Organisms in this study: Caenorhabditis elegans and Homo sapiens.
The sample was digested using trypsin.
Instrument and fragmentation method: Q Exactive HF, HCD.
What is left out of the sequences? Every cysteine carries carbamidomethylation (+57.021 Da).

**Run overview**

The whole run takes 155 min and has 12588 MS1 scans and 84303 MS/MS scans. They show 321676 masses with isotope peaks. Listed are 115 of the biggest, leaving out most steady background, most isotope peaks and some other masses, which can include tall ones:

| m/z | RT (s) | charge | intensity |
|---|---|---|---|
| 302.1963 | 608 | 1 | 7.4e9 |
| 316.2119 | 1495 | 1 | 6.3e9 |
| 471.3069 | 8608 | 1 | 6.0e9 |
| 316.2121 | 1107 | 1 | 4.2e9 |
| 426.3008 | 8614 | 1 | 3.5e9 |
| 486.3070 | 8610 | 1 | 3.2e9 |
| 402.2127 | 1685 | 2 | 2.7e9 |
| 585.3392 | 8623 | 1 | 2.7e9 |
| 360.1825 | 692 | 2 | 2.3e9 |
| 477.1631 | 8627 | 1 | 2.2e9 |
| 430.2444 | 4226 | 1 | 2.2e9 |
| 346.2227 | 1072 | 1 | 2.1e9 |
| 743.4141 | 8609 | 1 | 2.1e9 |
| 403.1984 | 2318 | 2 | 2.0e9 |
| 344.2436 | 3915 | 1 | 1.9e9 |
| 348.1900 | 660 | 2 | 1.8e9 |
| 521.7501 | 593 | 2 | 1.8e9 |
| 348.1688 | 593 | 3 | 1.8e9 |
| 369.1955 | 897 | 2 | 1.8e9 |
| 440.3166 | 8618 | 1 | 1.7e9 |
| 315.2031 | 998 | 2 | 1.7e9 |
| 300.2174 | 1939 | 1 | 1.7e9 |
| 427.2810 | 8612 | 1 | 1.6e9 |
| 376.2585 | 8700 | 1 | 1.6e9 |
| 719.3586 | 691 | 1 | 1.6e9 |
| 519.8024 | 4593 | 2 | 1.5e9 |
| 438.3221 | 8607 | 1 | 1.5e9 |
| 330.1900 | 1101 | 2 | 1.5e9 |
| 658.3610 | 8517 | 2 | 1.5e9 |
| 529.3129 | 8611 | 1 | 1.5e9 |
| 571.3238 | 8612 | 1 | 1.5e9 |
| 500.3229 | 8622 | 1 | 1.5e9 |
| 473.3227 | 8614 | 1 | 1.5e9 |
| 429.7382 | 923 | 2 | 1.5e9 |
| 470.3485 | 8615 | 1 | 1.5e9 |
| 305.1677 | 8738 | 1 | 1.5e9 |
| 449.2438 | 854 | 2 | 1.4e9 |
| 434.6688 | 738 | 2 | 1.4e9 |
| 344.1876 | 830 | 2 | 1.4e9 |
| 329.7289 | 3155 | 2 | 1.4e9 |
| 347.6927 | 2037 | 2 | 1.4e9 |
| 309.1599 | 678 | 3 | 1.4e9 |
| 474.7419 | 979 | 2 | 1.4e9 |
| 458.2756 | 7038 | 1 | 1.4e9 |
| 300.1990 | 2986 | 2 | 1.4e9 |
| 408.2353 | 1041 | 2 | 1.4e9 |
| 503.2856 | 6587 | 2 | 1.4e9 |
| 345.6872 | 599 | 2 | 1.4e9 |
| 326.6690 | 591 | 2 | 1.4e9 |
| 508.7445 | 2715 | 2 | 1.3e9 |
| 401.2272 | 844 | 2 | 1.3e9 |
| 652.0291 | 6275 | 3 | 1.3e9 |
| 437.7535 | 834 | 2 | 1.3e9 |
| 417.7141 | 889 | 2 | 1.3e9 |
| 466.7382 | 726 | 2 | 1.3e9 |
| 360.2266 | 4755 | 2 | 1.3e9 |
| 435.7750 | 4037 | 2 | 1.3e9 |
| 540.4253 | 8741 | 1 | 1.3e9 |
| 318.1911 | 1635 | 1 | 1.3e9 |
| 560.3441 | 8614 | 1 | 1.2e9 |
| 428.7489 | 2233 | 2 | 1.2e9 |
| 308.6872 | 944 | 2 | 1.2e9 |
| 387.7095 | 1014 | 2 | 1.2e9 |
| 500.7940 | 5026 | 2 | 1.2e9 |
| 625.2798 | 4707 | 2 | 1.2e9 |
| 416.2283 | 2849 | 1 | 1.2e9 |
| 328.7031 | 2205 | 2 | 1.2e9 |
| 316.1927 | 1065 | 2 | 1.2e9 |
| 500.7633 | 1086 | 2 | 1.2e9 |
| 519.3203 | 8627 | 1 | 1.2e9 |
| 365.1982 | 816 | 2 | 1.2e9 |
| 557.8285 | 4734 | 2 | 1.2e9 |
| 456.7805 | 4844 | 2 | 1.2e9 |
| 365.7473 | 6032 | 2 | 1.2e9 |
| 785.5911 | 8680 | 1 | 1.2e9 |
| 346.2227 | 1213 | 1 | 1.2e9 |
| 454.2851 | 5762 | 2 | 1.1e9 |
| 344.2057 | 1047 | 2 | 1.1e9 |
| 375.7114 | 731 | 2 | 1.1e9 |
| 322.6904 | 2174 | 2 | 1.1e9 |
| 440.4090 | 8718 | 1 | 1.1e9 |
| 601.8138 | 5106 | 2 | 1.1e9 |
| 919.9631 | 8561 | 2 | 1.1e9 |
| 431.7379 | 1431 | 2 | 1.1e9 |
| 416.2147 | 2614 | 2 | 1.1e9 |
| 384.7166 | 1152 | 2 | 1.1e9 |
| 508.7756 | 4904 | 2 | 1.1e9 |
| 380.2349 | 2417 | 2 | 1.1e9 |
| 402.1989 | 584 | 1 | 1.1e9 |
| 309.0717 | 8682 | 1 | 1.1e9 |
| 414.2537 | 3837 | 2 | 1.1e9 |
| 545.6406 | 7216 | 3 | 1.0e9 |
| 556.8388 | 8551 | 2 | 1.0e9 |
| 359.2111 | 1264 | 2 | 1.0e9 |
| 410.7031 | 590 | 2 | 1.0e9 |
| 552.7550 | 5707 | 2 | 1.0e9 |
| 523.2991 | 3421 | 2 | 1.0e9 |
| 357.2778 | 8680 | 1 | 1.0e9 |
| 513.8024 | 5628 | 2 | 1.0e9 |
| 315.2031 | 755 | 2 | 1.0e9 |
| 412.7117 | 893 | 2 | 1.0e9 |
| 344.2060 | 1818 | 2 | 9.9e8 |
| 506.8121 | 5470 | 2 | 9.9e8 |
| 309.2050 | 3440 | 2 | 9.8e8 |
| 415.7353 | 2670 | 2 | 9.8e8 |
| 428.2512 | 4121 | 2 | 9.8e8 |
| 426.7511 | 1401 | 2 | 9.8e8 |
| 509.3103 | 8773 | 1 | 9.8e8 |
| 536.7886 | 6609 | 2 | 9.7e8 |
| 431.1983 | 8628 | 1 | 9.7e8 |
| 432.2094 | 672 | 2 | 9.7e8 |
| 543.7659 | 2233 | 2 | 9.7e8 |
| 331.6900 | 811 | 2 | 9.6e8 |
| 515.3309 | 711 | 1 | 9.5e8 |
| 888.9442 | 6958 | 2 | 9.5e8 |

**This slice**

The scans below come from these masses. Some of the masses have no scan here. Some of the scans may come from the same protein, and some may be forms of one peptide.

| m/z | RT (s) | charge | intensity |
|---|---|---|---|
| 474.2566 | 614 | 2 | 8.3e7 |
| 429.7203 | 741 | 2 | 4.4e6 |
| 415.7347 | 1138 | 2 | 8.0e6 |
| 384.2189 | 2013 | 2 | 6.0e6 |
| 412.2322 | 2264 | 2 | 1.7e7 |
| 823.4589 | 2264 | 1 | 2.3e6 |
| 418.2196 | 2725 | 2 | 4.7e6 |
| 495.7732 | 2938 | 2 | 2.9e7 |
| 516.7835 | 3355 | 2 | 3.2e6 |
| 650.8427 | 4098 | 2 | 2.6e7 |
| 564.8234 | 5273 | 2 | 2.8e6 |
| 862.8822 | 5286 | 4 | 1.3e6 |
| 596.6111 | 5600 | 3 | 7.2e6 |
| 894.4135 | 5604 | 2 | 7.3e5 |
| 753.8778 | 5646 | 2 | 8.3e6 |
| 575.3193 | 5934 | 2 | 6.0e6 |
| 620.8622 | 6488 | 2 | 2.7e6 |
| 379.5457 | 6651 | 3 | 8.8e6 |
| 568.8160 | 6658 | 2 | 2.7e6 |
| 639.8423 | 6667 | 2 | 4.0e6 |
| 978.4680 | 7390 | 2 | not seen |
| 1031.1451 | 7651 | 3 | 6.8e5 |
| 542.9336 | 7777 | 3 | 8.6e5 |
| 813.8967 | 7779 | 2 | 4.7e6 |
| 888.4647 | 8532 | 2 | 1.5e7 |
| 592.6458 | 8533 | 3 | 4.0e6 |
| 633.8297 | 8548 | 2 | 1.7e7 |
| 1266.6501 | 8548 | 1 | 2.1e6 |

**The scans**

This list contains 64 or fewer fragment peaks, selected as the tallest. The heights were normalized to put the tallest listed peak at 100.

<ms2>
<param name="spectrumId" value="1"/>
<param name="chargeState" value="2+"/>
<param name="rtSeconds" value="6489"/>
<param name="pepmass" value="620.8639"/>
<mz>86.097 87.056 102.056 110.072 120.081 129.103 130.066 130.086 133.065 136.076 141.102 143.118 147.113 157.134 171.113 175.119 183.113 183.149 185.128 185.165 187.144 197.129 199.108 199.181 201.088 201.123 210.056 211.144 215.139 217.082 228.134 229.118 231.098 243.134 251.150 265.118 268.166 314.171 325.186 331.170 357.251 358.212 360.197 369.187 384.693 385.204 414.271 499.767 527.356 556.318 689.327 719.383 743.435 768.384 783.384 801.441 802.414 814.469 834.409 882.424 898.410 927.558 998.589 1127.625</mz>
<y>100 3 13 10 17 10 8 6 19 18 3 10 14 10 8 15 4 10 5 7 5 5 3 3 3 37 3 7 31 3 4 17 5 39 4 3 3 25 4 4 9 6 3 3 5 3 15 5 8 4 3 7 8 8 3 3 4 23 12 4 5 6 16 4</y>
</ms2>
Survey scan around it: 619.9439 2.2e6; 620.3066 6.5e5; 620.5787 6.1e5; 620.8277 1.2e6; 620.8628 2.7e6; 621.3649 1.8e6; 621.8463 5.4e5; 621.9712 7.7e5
Proposed peptide: IEAIASELGPIK
Probability correct: 99%
Peak assignments: y1 at 147.113 | y3 at 357.251 | y4 at 414.271 | y5 at 527.356 | y7 at 743.435 | y8 at 814.469 | y9 at 927.558 | y10 at 998.589 | y11 at 1127.625 | b2 at 243.134 | b3 at 314.171 | y1-H2O at 129.103 | y1-NH3 at 130.086 | a2 at 215.139 | internal LG-CO at 143.118 | internal AI-CO at 157.134 | internal LG at 171.113 | internal PI-CO at 183.149 | internal AI at 185.128 | internal EA at 201.088 | internal PI at 211.144 | internal SE at 217.082 | internal LGP at 268.166 | imm L/I at 86.097 | imm E at 102.056

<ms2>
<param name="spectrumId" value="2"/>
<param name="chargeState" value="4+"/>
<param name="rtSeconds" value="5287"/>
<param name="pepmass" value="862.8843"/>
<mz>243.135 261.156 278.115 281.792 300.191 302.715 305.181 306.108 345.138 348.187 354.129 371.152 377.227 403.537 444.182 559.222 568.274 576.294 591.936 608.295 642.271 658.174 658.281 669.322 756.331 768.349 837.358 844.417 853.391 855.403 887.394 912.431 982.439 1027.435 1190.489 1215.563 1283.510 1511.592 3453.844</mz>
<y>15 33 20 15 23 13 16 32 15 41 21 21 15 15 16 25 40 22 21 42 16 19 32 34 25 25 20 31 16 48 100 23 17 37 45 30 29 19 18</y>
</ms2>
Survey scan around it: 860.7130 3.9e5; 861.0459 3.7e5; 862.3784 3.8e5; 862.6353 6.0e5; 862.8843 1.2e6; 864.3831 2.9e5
Proposed peptide: VETWNHQSGDEYNLPSVCDPNHVQSTM(+15.99)SAK as its M+2 isotope
Probability correct: 60%
Peak assignments: y3 at 305.181 | y7 at 768.349 | y11 at 1215.563 | y11^2 at 608.295 | y16^2 at 887.394 | y16^3 at 591.936 | b8 at 982.439 | b11 at 1283.510 | b11^2 at 642.271 | b14^2 at 837.358 | y6-CH4SO at 576.294 | internal M(+15.99)SA at 306.108

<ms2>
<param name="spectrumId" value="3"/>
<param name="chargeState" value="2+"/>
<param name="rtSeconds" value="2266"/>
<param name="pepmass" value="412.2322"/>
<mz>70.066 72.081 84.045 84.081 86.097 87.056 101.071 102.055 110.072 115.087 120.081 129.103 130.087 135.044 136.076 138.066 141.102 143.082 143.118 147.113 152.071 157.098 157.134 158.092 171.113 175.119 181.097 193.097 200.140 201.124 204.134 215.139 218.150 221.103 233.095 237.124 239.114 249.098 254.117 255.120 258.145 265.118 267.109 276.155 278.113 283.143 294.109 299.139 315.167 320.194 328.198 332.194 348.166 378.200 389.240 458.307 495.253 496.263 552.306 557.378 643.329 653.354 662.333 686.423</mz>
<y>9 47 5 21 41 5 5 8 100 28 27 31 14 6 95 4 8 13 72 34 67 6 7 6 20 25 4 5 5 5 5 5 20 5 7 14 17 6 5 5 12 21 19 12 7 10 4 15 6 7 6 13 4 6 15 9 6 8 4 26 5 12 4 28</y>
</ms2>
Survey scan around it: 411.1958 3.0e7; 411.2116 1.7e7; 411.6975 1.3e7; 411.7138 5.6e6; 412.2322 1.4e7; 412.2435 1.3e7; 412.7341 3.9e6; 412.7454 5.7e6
Proposed peptide: AVTYLEK
Probability correct: 99%
Peak assignments: y1 at 147.113 | y2 at 276.155 | y3 at 389.240 | y4 at 552.306 | y5 at 653.354 | b2 at 171.113 | y1-H2O at 129.103 | y1-NH3 at 130.087 | y2-H2O at 258.145 | a2 at 143.118 | internal TYL at 378.200 | imm V at 72.081 | imm E-H2O at 84.045 | imm K-NH3 at 84.081 | imm L/I at 86.097 | imm E at 102.055 | imm Y at 136.076

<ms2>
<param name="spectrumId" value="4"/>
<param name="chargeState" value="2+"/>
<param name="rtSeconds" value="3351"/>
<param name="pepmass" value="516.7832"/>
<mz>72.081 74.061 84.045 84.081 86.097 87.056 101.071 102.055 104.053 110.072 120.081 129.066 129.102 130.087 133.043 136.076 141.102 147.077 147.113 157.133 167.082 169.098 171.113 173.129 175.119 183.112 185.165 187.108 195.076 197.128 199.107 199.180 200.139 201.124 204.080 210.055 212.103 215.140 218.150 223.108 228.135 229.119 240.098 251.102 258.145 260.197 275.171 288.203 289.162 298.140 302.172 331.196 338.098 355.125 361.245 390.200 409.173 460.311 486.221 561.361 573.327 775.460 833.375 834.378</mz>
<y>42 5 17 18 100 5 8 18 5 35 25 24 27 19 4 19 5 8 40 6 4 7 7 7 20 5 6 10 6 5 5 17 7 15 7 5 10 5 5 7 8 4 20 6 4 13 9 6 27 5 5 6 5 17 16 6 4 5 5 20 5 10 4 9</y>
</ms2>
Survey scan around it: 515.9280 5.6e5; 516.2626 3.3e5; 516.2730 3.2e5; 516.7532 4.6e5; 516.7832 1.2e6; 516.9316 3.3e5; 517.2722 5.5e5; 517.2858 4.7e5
Proposed peptide: EQDVTVTLK
Probability correct: 99%
Peak assignments: y1 at 147.113 | y2 at 260.197 | y3 at 361.245 | y4 at 460.311 | y5 at 561.361 | y7 at 775.460 | y1-H2O at 129.102 | y1-NH3 at 130.087 | b2-H2O at 240.098 | b3-H2O at 355.125 | a1 at 102.055 | internal TVT at 302.172 | imm V at 72.081 | imm T at 74.061 | imm E-H2O at 84.045 | imm K-NH3 at 84.081 | imm L/I at 86.097 | imm Q at 101.071

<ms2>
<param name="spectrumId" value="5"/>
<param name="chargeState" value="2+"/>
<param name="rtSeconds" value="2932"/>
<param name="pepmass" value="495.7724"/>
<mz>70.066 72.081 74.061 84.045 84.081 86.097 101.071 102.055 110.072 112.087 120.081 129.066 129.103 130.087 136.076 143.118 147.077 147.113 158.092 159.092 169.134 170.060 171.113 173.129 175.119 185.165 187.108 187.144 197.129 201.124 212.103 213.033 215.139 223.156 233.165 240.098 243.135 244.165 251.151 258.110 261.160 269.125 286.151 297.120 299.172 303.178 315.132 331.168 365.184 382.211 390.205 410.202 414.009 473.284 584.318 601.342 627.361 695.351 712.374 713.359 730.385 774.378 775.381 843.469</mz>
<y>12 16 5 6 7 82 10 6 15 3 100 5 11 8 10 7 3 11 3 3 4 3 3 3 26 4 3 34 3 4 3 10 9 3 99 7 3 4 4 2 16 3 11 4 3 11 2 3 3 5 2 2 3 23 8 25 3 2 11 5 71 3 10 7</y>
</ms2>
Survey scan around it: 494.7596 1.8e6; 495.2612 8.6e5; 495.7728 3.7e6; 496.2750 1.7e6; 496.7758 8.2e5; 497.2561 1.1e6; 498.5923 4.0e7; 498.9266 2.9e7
Proposed peptide: FIEQGIQR
Probability correct: 99%
Peak assignments: y1 at 175.119 | y2 at 303.178 | y4 at 473.284 | y5 at 601.342 | y6 at 730.385 | y7 at 843.469 | b2 at 261.160 | b3 at 390.205 | y1-NH3 at 158.092 | y2-NH3 at 286.151 | y5-NH3 at 584.318 | y6-H2O at 712.374 | y6-NH3 at 713.359 | a2 at 233.165 | internal GI-CO at 143.118 | internal GI at 171.113 | internal IE-CO at 215.139 | internal EQ-H2O at 240.098 | internal IE at 243.135 | internal EQ at 258.110 | internal EQG-H2O at 297.120 | internal QGI at 299.172 | internal EQG at 315.132 | imm E-H2O at 84.045 | imm L/I at 86.097 | imm Q at 101.071 | imm E at 102.055 | imm R-NH3 at 112.087 | imm F at 120.081

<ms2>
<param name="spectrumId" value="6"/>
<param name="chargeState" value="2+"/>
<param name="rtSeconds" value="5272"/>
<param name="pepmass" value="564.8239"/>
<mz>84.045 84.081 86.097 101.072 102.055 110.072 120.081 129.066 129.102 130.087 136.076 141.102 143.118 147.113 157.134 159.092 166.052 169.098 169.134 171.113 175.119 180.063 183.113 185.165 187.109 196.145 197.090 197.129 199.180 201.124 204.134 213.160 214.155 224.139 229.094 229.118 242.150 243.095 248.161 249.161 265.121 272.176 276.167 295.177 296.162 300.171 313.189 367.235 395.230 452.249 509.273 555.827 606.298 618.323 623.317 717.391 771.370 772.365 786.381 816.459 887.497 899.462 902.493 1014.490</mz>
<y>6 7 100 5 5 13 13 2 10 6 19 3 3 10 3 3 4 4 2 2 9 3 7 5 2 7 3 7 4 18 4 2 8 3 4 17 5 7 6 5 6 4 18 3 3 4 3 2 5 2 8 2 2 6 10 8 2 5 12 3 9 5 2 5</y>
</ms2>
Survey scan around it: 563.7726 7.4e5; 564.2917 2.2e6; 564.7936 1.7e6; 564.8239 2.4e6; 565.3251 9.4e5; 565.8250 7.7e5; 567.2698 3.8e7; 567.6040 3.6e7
Proposed peptide: QLAVVNLDTR
Probability correct: 99%
Peak assignments: y1 at 175.119 | y2 at 276.167 | y5 at 618.323 | y6 at 717.391 | y7 at 816.459 | y8 at 887.497 | b2 at 242.150 | b3 at 313.189 | b2-H2O at 224.139 | b3-H2O at 295.177 | b3-NH3 at 296.162 | b4-NH3 at 395.230 | a1 at 101.072 | a2 at 214.155 | imm Q-NH3 at 84.045 | imm L/I at 86.097

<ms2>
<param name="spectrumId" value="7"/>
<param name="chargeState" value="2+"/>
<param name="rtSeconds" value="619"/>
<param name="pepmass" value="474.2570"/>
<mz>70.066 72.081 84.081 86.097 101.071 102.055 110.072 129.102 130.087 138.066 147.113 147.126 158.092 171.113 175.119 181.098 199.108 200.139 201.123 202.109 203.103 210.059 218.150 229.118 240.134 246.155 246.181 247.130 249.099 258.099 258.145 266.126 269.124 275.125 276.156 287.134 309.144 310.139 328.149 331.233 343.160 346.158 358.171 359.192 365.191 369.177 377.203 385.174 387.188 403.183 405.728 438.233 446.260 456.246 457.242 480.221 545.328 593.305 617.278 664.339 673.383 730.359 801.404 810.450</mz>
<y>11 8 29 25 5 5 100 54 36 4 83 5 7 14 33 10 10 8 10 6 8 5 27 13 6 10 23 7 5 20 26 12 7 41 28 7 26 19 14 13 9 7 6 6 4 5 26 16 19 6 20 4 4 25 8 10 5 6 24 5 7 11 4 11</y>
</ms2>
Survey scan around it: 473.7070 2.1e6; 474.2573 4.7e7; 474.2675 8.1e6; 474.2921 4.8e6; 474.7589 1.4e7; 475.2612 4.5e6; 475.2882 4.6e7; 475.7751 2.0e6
Proposed peptide: HHQVDLAK
Probability correct: 99%
Peak assignments: y1 at 147.113 | y2 at 218.150 | y3 at 331.233 | y4 at 446.260 | y5 at 545.328 | y6 at 673.383 | y7 at 810.450 | y7^2 at 405.728 | b2 at 275.125 | b3 at 403.183 | b5 at 617.278 | b5^2 at 309.144 | b6 at 730.359 | b7 at 801.404 | y1-H2O at 129.102 | y1-NH3 at 130.087 | y2-H2O at 200.139 | y2-NH3 at 201.123 | b3-H2O at 385.174 | a2 at 247.130 | internal DL at 229.118 | internal HQ at 266.126 | internal QVD at 343.160 | internal HQV at 365.191 | internal QVDL at 456.246 | internal HQVD at 480.221 | imm V at 72.081 | imm K-NH3 at 84.081 | imm L/I at 86.097 | imm Q at 101.071 | imm H at 110.072

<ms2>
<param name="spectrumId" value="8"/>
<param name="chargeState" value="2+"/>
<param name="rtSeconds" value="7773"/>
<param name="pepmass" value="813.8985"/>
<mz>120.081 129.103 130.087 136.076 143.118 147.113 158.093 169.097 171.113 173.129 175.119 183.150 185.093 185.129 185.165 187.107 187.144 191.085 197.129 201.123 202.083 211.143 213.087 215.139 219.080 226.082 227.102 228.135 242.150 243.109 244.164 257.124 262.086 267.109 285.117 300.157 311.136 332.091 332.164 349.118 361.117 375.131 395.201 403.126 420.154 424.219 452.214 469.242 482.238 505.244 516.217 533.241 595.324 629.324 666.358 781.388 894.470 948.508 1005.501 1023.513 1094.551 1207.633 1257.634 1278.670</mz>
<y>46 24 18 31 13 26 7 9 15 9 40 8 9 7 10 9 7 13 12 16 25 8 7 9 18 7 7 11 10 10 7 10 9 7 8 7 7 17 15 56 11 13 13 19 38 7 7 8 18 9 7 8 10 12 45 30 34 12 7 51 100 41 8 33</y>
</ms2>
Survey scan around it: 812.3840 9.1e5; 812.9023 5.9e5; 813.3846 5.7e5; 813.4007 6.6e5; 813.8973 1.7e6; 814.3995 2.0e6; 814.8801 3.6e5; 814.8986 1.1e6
Proposed peptide: SNM(+15.99)ALAEIDALSGYR
Probability correct: 99%
Peak assignments: y1 at 175.119 | y3 at 395.201 | y4 at 482.238 | y5 at 595.324 | y6 at 666.358 | y7 at 781.388 | y8 at 894.470 | y9 at 1023.513 | y10 at 1094.551 | y11 at 1207.633 | y12 at 1278.670 | b2 at 202.083 | b3 at 349.118 | b4 at 420.154 | b5 at 533.241 | y1-NH3 at 158.093 | y9-H2O at 1005.501 | b3-NH3 at 332.091 | b4-NH3 at 403.126 | b5-CH4SO at 469.242 | b5-NH3 at 516.217 | a5 at 505.244 | internal LS-CO at 173.129 | internal AL at 185.129 | internal M(+15.99)A-CO at 191.085 | internal LS at 201.123 | internal M(+15.99)A at 219.080 | internal NM(+15.99) at 262.086 | internal IDA at 300.157 | internal M(+15.99)AL at 332.164 | imm Y at 136.076

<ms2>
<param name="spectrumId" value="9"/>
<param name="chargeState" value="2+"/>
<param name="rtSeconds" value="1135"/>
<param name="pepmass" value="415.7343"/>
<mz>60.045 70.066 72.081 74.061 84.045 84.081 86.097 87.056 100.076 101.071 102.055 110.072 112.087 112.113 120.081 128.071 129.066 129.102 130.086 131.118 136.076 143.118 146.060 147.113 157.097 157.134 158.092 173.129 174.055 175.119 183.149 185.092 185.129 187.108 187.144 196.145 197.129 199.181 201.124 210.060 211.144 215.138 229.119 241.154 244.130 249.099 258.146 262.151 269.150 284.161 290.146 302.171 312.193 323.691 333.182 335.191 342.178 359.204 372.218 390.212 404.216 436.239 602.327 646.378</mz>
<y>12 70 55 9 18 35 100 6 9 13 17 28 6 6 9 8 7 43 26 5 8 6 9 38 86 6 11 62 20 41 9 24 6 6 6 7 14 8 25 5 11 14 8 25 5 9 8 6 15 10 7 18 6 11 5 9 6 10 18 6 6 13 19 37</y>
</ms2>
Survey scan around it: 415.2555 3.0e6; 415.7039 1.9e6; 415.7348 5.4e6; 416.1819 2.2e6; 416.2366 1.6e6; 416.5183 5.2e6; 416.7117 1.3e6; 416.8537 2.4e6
Proposed peptide: SPPLTSTK
Probability correct: 95%
Peak assignments: y1 at 147.113 | y3 at 335.191 | y4 at 436.239 | y6 at 646.378 | y6^2 at 323.691 | y7^2 at 372.218 | b2 at 185.092 | y1-H2O at 129.102 | y1-NH3 at 130.086 | a1 at 60.045 | a2 at 157.097 | internal LTS-H2O at 284.161 | internal LTS at 302.171 | internal PLT at 312.193 | imm P at 70.066 | imm T at 74.061 | imm K-NH3 at 84.081 | imm L/I at 86.097

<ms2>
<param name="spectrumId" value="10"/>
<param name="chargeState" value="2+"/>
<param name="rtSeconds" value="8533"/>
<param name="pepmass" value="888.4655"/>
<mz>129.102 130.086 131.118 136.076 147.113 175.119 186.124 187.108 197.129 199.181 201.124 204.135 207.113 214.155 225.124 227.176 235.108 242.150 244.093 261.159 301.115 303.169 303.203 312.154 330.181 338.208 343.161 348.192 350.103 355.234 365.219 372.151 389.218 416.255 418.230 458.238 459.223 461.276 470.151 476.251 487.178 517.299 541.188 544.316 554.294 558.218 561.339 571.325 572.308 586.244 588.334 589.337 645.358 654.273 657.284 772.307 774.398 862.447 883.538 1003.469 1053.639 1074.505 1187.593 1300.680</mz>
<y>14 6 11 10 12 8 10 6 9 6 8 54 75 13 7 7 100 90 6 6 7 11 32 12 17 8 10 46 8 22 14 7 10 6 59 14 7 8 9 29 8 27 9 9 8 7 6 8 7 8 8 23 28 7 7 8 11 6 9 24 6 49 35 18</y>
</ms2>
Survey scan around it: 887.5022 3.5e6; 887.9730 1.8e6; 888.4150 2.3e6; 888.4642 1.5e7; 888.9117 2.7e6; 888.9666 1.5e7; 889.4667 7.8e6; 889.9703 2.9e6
Proposed peptide: SFLQLLADNEGAVDVGK
Probability correct: 99%
Peak assignments: y1 at 147.113 | y2 at 204.135 | y3 at 303.203 | y4 at 418.230 | y5 at 517.299 | y6 at 588.334 | y7 at 645.358 | y8 at 774.398 | y10 at 1003.469 | y11 at 1074.505 | y12 at 1187.593 | y13 at 1300.680 | b2 at 235.108 | b3 at 348.192 | b4 at 476.251 | b5 at 589.337 | y1-H2O at 129.102 | y1-NH3 at 130.086 | y2-H2O at 186.124 | y2-NH3 at 187.108 | b3-H2O at 330.181 | b4-H2O at 458.238 | b4-NH3 at 459.223 | b5-H2O at 571.325 | b5-NH3 at 572.308 | a2 at 207.113 | a5 at 561.339 | internal LL-CO at 199.181 | internal LQ-CO at 214.155 | internal LL at 227.176 | internal LQ at 242.150 | internal NE at 244.093 | internal FL at 261.159 | internal ADN at 301.115 | internal GAVD at 343.161 | internal LQL at 355.234 | internal NEGA at 372.151 | internal FLQ at 389.218

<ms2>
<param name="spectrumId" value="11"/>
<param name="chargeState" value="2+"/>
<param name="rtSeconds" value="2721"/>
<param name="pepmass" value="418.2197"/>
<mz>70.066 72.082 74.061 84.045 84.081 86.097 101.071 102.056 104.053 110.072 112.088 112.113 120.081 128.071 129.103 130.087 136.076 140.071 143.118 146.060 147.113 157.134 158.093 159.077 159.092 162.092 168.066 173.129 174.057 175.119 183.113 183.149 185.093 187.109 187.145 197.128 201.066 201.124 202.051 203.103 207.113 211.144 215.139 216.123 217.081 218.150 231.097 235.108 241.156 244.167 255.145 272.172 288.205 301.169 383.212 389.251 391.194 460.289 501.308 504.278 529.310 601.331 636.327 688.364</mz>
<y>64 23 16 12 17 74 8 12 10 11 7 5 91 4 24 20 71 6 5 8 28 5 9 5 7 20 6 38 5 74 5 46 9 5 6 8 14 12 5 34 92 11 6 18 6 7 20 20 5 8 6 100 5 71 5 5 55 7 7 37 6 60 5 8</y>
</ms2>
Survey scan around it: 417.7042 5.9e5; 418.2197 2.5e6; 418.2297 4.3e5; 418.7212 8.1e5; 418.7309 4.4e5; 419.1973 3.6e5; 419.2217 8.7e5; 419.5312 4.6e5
Proposed peptide: FSPISER
Probability correct: 98%
Peak assignments: y1 at 175.119 | y3 at 391.194 | y4 at 504.278 | y5 at 601.331 | y5^2 at 301.169 | y6 at 688.364 | b2 at 235.108 | y1-NH3 at 158.093 | a2 at 207.113 | internal IS-CO at 173.129 | internal IS-H2O at 183.113 | internal PI-CO at 183.149 | internal SP at 185.093 | internal IS at 201.124 | internal PI at 211.144 | internal SE at 217.081 | imm P at 70.066 | imm E-H2O at 84.045 | imm L/I at 86.097 | imm E at 102.056 | imm R-NH3 at 112.088 | imm F at 120.081

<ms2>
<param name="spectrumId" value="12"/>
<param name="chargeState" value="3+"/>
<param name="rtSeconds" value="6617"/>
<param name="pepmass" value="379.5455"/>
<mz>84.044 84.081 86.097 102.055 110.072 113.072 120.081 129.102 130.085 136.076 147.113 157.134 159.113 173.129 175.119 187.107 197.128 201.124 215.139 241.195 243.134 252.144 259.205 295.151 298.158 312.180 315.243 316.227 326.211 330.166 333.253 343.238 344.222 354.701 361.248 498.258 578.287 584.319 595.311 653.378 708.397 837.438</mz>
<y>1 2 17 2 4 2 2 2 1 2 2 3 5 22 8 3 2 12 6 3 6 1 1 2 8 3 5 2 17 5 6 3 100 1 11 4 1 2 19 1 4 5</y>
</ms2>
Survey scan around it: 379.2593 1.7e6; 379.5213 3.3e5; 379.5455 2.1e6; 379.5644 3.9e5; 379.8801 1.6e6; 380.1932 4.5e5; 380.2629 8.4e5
Proposed peptide: VSLELPWHR
Probability correct: 99%
Peak assignments: y1 at 175.119 | y2 at 312.180 | y3 at 498.258 | y4 at 595.311 | y4^2 at 298.158 | y5 at 708.397 | y5^2 at 354.701 | y6 at 837.438 | b2 at 187.107 | y2-NH3 at 295.151 | y4-NH3 at 578.287 | a2 at 159.113 | internal SLE at 330.166 | imm E-H2O at 84.044 | imm L/I at 86.097 | imm E at 102.055 | imm H at 110.072

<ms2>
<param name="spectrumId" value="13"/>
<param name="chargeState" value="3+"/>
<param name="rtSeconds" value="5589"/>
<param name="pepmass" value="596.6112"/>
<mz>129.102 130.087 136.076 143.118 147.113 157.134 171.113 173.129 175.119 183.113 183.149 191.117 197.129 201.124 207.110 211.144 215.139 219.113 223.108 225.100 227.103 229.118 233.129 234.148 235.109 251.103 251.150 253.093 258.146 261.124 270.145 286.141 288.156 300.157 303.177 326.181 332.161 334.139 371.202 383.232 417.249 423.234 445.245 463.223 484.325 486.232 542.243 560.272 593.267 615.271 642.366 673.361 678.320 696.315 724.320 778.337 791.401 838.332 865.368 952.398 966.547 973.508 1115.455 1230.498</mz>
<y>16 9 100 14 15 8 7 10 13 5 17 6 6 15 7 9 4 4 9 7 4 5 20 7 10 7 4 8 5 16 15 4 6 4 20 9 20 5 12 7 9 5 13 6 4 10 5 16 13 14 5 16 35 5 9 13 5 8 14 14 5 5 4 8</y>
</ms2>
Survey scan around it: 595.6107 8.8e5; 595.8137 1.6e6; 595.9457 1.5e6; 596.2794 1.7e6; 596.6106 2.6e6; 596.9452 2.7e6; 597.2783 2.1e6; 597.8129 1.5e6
Proposed peptide: LPYAIDYSSYEDHSK
Probability correct: 99%
Peak assignments: y1 at 147.113 | y2 at 234.148 | y3 at 371.202 | y4 at 486.232 | y5 at 615.271 | y6 at 778.337 | y7 at 865.368 | y8 at 952.398 | y9 at 1115.455 | y10 at 1230.498 | b2 at 211.144 | b4 at 445.245 | b6 at 673.361 | y1-H2O at 129.102 | y1-NH3 at 130.087 | y4-NH3^2 at 235.109 | a2 at 183.149 | a4 at 417.249 | internal AID at 300.157 | internal PYA at 332.161 | internal PYAID at 560.272 | imm Y at 136.076

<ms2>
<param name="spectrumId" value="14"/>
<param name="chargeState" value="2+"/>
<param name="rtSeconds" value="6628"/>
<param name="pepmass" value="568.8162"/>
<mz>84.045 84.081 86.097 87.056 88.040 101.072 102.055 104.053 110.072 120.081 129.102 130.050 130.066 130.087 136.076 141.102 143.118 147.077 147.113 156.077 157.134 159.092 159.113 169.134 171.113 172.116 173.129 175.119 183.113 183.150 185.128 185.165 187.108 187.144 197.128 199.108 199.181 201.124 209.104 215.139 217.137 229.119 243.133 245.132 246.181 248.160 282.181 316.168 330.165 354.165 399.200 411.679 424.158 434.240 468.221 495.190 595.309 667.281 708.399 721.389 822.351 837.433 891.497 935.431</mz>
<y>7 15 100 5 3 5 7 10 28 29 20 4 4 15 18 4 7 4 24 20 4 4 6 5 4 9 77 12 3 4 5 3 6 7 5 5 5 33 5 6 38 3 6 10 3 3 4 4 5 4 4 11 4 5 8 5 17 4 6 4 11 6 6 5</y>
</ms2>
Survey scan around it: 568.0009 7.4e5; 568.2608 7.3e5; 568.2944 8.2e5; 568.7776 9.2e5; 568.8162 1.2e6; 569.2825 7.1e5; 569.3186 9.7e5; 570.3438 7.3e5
Same neutral mass as scan 12, at another charge and at about the same time. Recurring here: that scan's b2, y1, y4, y5 and y6.
Proposed peptide: VSLELPWHR
Probability correct: 99%
Peak assignments: y1 at 175.119 | y4 at 595.309 | y5 at 708.399 | y6 at 837.433 | b2 at 187.108 | b3-H2O at 282.181 | a2 at 159.113 | internal SLE at 330.165 | imm E-H2O at 84.045 | imm L/I at 86.097 | imm E at 102.055 | imm H at 110.072 | imm W at 159.092

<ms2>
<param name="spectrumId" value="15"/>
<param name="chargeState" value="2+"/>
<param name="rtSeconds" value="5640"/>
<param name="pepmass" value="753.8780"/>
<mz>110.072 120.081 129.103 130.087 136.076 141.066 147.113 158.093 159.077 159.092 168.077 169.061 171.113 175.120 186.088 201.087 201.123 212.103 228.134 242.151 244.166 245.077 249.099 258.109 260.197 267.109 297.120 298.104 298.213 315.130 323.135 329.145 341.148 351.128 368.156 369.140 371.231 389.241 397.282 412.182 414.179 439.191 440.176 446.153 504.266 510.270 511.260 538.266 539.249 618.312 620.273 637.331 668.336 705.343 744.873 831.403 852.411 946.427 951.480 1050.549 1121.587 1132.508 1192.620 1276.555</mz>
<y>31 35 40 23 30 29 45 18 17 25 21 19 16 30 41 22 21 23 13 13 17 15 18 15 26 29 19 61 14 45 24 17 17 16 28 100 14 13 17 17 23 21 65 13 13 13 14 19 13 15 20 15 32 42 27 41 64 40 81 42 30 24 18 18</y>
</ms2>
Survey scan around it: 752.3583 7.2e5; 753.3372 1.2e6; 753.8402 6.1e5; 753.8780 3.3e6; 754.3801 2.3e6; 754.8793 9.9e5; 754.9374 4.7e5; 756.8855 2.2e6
Proposed peptide: QGEAAVVFSNDELK
Probability correct: 99%
Peak assignments: y1 at 147.113 | y2 at 260.197 | y3 at 389.241 | y4 at 504.266 | y5 at 618.312 | y6 at 705.343 | y7 at 852.411 | y8 at 951.480 | y9 at 1050.549 | y10 at 1121.587 | y11 at 1192.620 | b2 at 186.088 | b3 at 315.130 | y1-H2O at 129.103 | y1-NH3 at 130.087 | y3-H2O at 371.231 | b2-H2O at 168.077 | b2-NH3 at 169.061 | b3-H2O at 297.120 | b3-NH3 at 298.104 | b4-H2O at 368.156 | b4-NH3 at 369.140 | b5-H2O at 439.191 | b5-NH3 at 440.176 | b6-H2O at 538.266 | b6-NH3 at 539.249 | b7-H2O at 637.331 | a2 at 158.093 | p-H2O^2 at 744.873 | internal AV at 171.113 | internal EA at 201.087 | internal AAV at 242.151 | internal DE at 245.077 | internal GEA at 258.109 | internal GEAA at 329.145 | internal SNDE at 446.153 | imm F at 120.081

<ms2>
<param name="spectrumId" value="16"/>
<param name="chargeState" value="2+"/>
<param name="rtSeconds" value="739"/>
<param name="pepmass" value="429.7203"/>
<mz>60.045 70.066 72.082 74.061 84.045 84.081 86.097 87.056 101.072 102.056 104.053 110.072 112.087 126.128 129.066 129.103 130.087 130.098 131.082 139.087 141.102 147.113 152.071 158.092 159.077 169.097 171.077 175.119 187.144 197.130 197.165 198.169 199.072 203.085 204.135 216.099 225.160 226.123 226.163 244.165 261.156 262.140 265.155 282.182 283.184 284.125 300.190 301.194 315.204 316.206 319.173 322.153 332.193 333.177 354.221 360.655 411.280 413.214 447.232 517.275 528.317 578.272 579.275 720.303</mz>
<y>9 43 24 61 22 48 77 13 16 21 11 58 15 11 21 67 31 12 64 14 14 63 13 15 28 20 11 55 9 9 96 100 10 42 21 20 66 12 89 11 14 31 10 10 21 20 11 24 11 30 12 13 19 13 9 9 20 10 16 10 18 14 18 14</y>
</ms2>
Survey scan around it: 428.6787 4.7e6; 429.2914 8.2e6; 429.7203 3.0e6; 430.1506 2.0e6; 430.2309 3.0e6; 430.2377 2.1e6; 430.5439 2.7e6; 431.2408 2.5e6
Proposed peptide: TNDPVANK
Probability correct: 98%
Peak assignments: y1 at 147.113 | y2 at 261.156 | y3 at 332.193 | y5 at 528.317 | b2 at 216.099 | y1-H2O at 129.103 | y1-NH3 at 130.087 | b2-NH3 at 199.072 | a1 at 74.061 | imm P at 70.066 | imm V at 72.082 | imm K-NH3 at 84.081 | imm N at 87.056

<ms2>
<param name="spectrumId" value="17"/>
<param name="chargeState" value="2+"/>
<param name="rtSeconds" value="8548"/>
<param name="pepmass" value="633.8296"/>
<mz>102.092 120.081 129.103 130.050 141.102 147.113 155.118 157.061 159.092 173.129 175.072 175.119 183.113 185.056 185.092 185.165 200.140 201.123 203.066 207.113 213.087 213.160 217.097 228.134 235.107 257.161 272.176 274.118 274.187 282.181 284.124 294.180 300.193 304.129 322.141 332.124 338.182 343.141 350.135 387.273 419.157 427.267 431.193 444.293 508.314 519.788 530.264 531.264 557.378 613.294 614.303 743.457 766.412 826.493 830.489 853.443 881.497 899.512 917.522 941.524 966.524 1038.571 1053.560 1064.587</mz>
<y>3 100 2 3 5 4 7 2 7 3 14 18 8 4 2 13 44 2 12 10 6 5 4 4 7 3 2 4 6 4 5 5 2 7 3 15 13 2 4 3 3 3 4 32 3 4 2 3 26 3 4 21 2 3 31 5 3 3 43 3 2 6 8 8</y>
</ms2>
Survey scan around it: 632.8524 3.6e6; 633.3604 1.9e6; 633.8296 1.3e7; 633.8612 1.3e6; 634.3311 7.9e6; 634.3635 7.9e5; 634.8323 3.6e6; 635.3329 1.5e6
Proposed peptide: DSFSSWIGLVR
Probability correct: 99%
Peak assignments: y1 at 175.119 | y2 at 274.187 | y3 at 387.273 | y4 at 444.293 | y5 at 557.378 | y6 at 743.457 | y7 at 830.489 | y8 at 917.522 | y9 at 1064.587 | b2 at 203.066 | b3 at 350.135 | y2-NH3 at 257.161 | y4-NH3 at 427.267 | y8-H2O at 899.512 | b2-H2O at 185.056 | b3-H2O at 332.124 | b4-H2O at 419.157 | a2 at 175.072 | a3 at 322.141 | internal LV-CO at 185.165 | internal SF-CO at 207.113 | internal LV at 213.160 | internal SF-H2O at 217.097 | internal SF at 235.107 | internal SW at 274.118 | imm F at 120.081 | imm W at 159.092

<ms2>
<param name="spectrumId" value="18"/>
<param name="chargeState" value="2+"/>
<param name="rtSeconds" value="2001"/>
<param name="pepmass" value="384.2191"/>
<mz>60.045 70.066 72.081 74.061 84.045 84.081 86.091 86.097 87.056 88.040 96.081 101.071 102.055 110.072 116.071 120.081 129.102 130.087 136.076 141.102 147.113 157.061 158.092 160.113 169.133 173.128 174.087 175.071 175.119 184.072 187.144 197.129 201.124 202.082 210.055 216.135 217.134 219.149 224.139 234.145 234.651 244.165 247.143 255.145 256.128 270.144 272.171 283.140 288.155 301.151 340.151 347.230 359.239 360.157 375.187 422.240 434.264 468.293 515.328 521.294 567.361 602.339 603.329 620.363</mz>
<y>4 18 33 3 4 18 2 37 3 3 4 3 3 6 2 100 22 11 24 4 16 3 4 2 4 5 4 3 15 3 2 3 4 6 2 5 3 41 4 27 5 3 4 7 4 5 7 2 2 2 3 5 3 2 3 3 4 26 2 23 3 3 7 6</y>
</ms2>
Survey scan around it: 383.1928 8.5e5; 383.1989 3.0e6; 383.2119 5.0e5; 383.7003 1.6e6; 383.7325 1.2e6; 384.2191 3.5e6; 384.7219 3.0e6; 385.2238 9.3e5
Proposed peptide: FVSSISK
Probability correct: 99%
Peak assignments: y1 at 147.113 | y2 at 234.145 | y3 at 347.230 | y4 at 434.264 | y5 at 521.294 | y6 at 620.363 | b2 at 247.143 | y1-H2O at 129.102 | y1-NH3 at 130.087 | y2-H2O at 216.135 | a2 at 219.149 | internal SS-H2O at 157.061 | internal SI-CO at 173.128 | internal SS at 175.071 | internal SI at 201.124 | internal SSI-H2O at 270.144 | internal SSI at 288.155 | internal SSIS at 375.187 | imm S at 60.045 | imm V at 72.081 | imm K-NH3 at 84.081 | imm L/I at 86.097 | imm F at 120.081

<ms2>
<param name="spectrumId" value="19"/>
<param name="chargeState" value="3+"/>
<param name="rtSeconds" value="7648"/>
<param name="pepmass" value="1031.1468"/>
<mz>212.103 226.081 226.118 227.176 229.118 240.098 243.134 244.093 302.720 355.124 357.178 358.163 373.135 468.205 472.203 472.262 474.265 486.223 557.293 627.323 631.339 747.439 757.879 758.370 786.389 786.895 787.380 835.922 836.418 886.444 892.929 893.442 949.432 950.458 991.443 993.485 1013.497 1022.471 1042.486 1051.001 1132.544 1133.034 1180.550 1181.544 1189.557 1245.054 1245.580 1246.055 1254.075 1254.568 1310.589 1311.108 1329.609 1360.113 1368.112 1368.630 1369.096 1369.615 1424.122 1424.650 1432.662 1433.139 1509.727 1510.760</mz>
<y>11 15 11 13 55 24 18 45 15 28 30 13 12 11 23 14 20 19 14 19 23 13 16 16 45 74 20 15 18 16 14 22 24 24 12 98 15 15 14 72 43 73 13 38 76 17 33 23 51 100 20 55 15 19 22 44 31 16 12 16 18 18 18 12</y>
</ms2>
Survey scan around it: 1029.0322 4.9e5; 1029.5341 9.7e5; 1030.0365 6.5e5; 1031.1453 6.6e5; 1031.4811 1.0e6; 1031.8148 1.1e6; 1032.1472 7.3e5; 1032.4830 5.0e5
Proposed peptide: VEQDLENYDSNNVGGGFGGPRPWEAIDR
Probability correct: 99%
Peak assignments: y4 at 474.265 | y7 at 886.444 | y11^2 at 627.323 | y14^2 at 757.879 | y15^2 at 786.389 | y16^2 at 835.922 | y17^2 at 892.929 | y19^2 at 993.485 | y20^2 at 1051.001 | y21^2 at 1132.544 | y22^2 at 1189.557 | y23^2 at 1254.075 | y24^2 at 1310.589 | y25^2 at 1368.112 | b2 at 229.118 | b3 at 357.178 | b4 at 472.203 | b8 at 991.443 | b23^2 at 1245.054 | y20-NH3^2 at 1042.486 | y22-H2O^2 at 1180.550 | y23-NH3^2 at 1245.580 | internal GGP at 212.103 | internal LE at 243.134 | internal QD at 244.093 | internal EQD-H2O at 355.124 | internal DLE at 358.163 | internal EQD at 373.135 | internal EQDL at 486.223 | y15^2+i at 786.895 | y16^2+i at 836.418 | y23^2+i at 1254.568

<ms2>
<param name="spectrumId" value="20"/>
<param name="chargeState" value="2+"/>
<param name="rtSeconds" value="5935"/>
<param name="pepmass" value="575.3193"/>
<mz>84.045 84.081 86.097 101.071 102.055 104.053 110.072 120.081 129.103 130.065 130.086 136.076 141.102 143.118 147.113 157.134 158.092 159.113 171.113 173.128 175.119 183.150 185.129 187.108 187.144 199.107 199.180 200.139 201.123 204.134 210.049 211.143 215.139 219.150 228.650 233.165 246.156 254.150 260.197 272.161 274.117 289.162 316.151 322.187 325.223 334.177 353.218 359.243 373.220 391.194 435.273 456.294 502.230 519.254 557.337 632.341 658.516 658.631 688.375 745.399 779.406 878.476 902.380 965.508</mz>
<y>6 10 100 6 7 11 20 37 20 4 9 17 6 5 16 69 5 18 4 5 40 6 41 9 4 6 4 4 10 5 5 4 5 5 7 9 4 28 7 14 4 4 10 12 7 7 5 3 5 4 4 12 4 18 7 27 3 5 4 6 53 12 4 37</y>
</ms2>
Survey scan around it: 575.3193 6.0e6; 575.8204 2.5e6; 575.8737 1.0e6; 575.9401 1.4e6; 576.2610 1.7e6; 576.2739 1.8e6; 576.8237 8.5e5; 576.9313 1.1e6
Proposed peptide: ALSVFIQTDR
Probability correct: 99%
Peak assignments: y1 at 175.119 | y3 at 391.194 | y4 at 519.254 | y5 at 632.341 | y6 at 779.406 | y7 at 878.476 | y8 at 965.508 | b2 at 185.129 | b3 at 272.161 | y1-NH3 at 158.092 | y4-NH3 at 502.230 | b3-H2O at 254.150 | b4-H2O at 353.218 | a2 at 157.134 | internal SV-CO at 159.113 | internal LS-CO at 173.128 | internal SV at 187.108 | internal LS at 201.123 | internal SVF at 334.177 | imm Q-NH3 at 84.045 | imm L/I at 86.097 | imm Q at 101.071 | imm F at 120.081
Probably mixed in: IAHLASGLDTGMTPIAR (3+, m/z 575.31): y2 at 246.156 | b3 at 322.187 | y3 at 359.243 | b4 at 435.273 | y4 at 456.294

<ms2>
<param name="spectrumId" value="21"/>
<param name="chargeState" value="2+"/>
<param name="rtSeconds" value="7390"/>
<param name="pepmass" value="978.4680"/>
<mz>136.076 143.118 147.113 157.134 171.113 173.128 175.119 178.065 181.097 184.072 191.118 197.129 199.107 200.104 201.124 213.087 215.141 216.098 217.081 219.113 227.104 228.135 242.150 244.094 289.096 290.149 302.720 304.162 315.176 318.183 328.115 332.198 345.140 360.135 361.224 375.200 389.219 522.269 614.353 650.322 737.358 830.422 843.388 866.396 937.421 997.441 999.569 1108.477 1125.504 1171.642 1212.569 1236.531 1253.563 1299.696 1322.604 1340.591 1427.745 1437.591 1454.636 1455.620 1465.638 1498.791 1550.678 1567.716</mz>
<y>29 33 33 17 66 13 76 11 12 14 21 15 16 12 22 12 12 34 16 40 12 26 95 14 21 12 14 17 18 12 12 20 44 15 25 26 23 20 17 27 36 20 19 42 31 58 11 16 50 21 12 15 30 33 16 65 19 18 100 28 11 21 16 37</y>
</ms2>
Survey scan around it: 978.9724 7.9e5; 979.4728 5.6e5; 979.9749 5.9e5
Proposed peptide: AVAFLNSQQMESGAFAER
Probability correct: 99%
Peak assignments: y1 at 175.119 | y2 at 304.162 | y3 at 375.200 | y4 at 522.269 | y6 at 650.322 | y7 at 737.358 | y8 at 866.396 | y9 at 997.441 | y10 at 1125.504 | y11 at 1253.563 | y12 at 1340.591 | y13 at 1454.636 | y14 at 1567.716 | b2 at 171.113 | b3 at 242.150 | b4 at 389.219 | y10-NH3 at 1108.477 | y11-NH3 at 1236.531 | y14-NH3 at 1550.678 | a2 at 143.118 | a4 at 361.224 | internal AF-CO at 191.118 | internal SQ at 216.098 | internal ES at 217.081 | internal AF at 219.113 | internal LN at 228.135 | internal AFA at 290.149 | internal VAF at 318.183 | internal AFL at 332.198 | internal ESGA at 345.140

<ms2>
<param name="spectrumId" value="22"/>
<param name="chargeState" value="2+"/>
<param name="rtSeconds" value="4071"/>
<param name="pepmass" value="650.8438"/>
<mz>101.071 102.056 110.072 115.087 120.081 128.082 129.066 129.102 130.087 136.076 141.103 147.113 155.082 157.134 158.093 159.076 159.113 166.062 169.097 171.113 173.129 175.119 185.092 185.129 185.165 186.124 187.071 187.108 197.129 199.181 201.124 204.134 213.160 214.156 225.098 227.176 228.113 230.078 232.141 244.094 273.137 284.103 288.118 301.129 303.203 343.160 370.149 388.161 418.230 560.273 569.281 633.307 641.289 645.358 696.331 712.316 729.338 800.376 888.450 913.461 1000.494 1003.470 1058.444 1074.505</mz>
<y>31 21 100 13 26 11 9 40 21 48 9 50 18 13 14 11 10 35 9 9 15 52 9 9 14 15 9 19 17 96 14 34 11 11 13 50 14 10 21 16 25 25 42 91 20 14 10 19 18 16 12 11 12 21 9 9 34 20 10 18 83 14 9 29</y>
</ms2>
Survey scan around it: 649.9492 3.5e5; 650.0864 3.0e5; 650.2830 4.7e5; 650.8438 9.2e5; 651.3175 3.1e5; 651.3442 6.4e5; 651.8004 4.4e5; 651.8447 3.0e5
Against scan 10, this peptide measures about 475.24 Da lighter. Recurring here: scan 10's y1, y2, y3, y4, y7, y10 and y11.
Proposed peptide: LLADNEGAVDVGK
Probability correct: 99%
Peak assignments: y1 at 147.113 | y2 at 204.134 | y3 at 303.203 | y4 at 418.230 | y7 at 645.358 | y9 at 888.450 | y10 at 1003.470 | y11 at 1074.505 | b2 at 227.176 | y1-H2O at 129.102 | y1-NH3 at 130.087 | y2-H2O at 186.124 | y2-NH3 at 187.108 | a2 at 199.181 | internal GAVD at 343.160 | imm E at 102.056

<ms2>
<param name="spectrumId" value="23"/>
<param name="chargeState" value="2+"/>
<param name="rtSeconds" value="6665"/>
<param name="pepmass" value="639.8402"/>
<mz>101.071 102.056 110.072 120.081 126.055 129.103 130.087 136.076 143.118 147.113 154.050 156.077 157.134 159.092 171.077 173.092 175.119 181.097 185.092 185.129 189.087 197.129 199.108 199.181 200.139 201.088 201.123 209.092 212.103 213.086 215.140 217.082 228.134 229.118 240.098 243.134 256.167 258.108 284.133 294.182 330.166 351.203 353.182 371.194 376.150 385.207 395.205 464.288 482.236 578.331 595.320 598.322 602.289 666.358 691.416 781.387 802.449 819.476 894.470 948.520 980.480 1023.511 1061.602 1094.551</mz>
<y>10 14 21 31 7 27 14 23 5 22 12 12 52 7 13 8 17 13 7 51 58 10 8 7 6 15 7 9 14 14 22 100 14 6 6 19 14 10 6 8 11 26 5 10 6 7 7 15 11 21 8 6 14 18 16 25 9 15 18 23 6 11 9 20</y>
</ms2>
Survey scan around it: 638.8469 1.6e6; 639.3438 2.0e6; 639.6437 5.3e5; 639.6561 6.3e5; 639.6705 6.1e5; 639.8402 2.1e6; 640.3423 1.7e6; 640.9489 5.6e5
Relative to scan 8, the neutral mass is about 348.12 Da lighter. The peaks in common include that scan's y3, y4, y5, y6, y7, y8, y9 and y10. Shifted by that mass: that scan's b5 to 185.129 (b2 here).
Proposed peptide: ALAEIDALSGYR
Probability correct: 99%
Peak assignments: y1 at 175.119 | y3 at 395.205 | y4 at 482.236 | y5 at 595.320 | y6 at 666.358 | y7 at 781.387 | y8 at 894.470 | y9 at 1023.511 | y10 at 1094.551 | b2 at 185.129 | b3 at 256.167 | b4 at 385.207 | a2 at 157.134 | imm E at 102.056 | imm Y at 136.076

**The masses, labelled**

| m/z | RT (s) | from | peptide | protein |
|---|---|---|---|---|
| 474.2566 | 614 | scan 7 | HHQVDLAK | dars-1 |
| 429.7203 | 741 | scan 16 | TNDPVANK | cah-5 |
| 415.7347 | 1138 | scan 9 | SPPLTSTK | crn-6 |
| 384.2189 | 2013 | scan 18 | FVSSISK | dars-1 |
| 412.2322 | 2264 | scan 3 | AVTYLEK | tep-1 |
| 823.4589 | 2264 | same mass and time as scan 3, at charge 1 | AVTYLEK | tep-1 |
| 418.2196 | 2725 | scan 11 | FSPISER | cah-5 |
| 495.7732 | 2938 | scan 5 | FIEQGIQR | tep-1 |
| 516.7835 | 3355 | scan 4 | EQDVTVTLK | tep-1 |
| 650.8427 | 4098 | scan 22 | LLADNEGAVDVGK | tep-1 |
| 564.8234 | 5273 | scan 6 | QLAVVNLDTR | dars-1 |
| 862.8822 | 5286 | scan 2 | VETWNHQSGDEYNLPSVCDPNHVQSTM(+15.99)SAK as its M+2 isotope (uncertain) | crn-6, if the peptide is right |
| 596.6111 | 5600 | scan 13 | LPYAIDYSSYEDHSK | crn-6 |
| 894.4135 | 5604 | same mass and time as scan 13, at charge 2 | LPYAIDYSSYEDHSK | crn-6 |
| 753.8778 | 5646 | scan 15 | QGEAAVVFSNDELK | tep-1 |
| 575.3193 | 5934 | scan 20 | ALSVFIQTDR | tep-1 |
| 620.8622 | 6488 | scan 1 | IEAIASELGPIK | ZK643.5 |
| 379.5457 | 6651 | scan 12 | VSLELPWHR | tep-1 |
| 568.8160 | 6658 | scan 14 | VSLELPWHR | tep-1 |
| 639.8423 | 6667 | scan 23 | ALAEIDALSGYR | tep-1 |
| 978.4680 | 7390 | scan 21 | AVAFLNSQQMESGAFAER | tep-1 |
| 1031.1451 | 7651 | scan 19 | VEQDLENYDSNNVGGGFGGPRPWEAIDR | tep-1 |
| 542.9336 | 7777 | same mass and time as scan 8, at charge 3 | SNM(+15.99)ALAEIDALSGYR | tep-1 |
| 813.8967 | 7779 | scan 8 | SNM(+15.99)ALAEIDALSGYR | tep-1 |
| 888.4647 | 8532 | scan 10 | SFLQLLADNEGAVDVGK | tep-1 |
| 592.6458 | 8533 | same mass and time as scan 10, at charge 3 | SFLQLLADNEGAVDVGK | tep-1 |
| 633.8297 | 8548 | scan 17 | DSFSSWIGLVR | clec-88 |
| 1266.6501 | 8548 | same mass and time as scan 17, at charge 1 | DSFSSWIGLVR | clec-88 |

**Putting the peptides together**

- Scans 3, 4, 5, 8, 10, 12, 14, 15, 19, 20, 21, 22 and 23: 12 peptides of TEP1-F (tep-1, Q7YTU0). These scans cover residues 142-151, 280-288, 319-332, 493-509, 642-669, 841-849, 1027-1034, 1084-1101, 1138-1144 and 1373-1387 of its 1516 residues.
- Scans 6, 7 and 18: 3 peptides of Aspartate--tRNA ligase, cytoplasmic (dars-1, Q03577). These scans cover residues 128-134, 200-209 and 474-481 of its 531 residues.
- Scans 9 and 13: 2 peptides of Cell death-related nuclease 6 (crn-6, P34508). These scans cover residues 207-214 and 285-299 of its 378 residues. Scan 2 may belong here too.
- Scans 11 and 16: 2 peptides of Putative carbonic anhydrase 5 (cah-5, Q10462). These scans cover residues 172-186 of its 310 residues.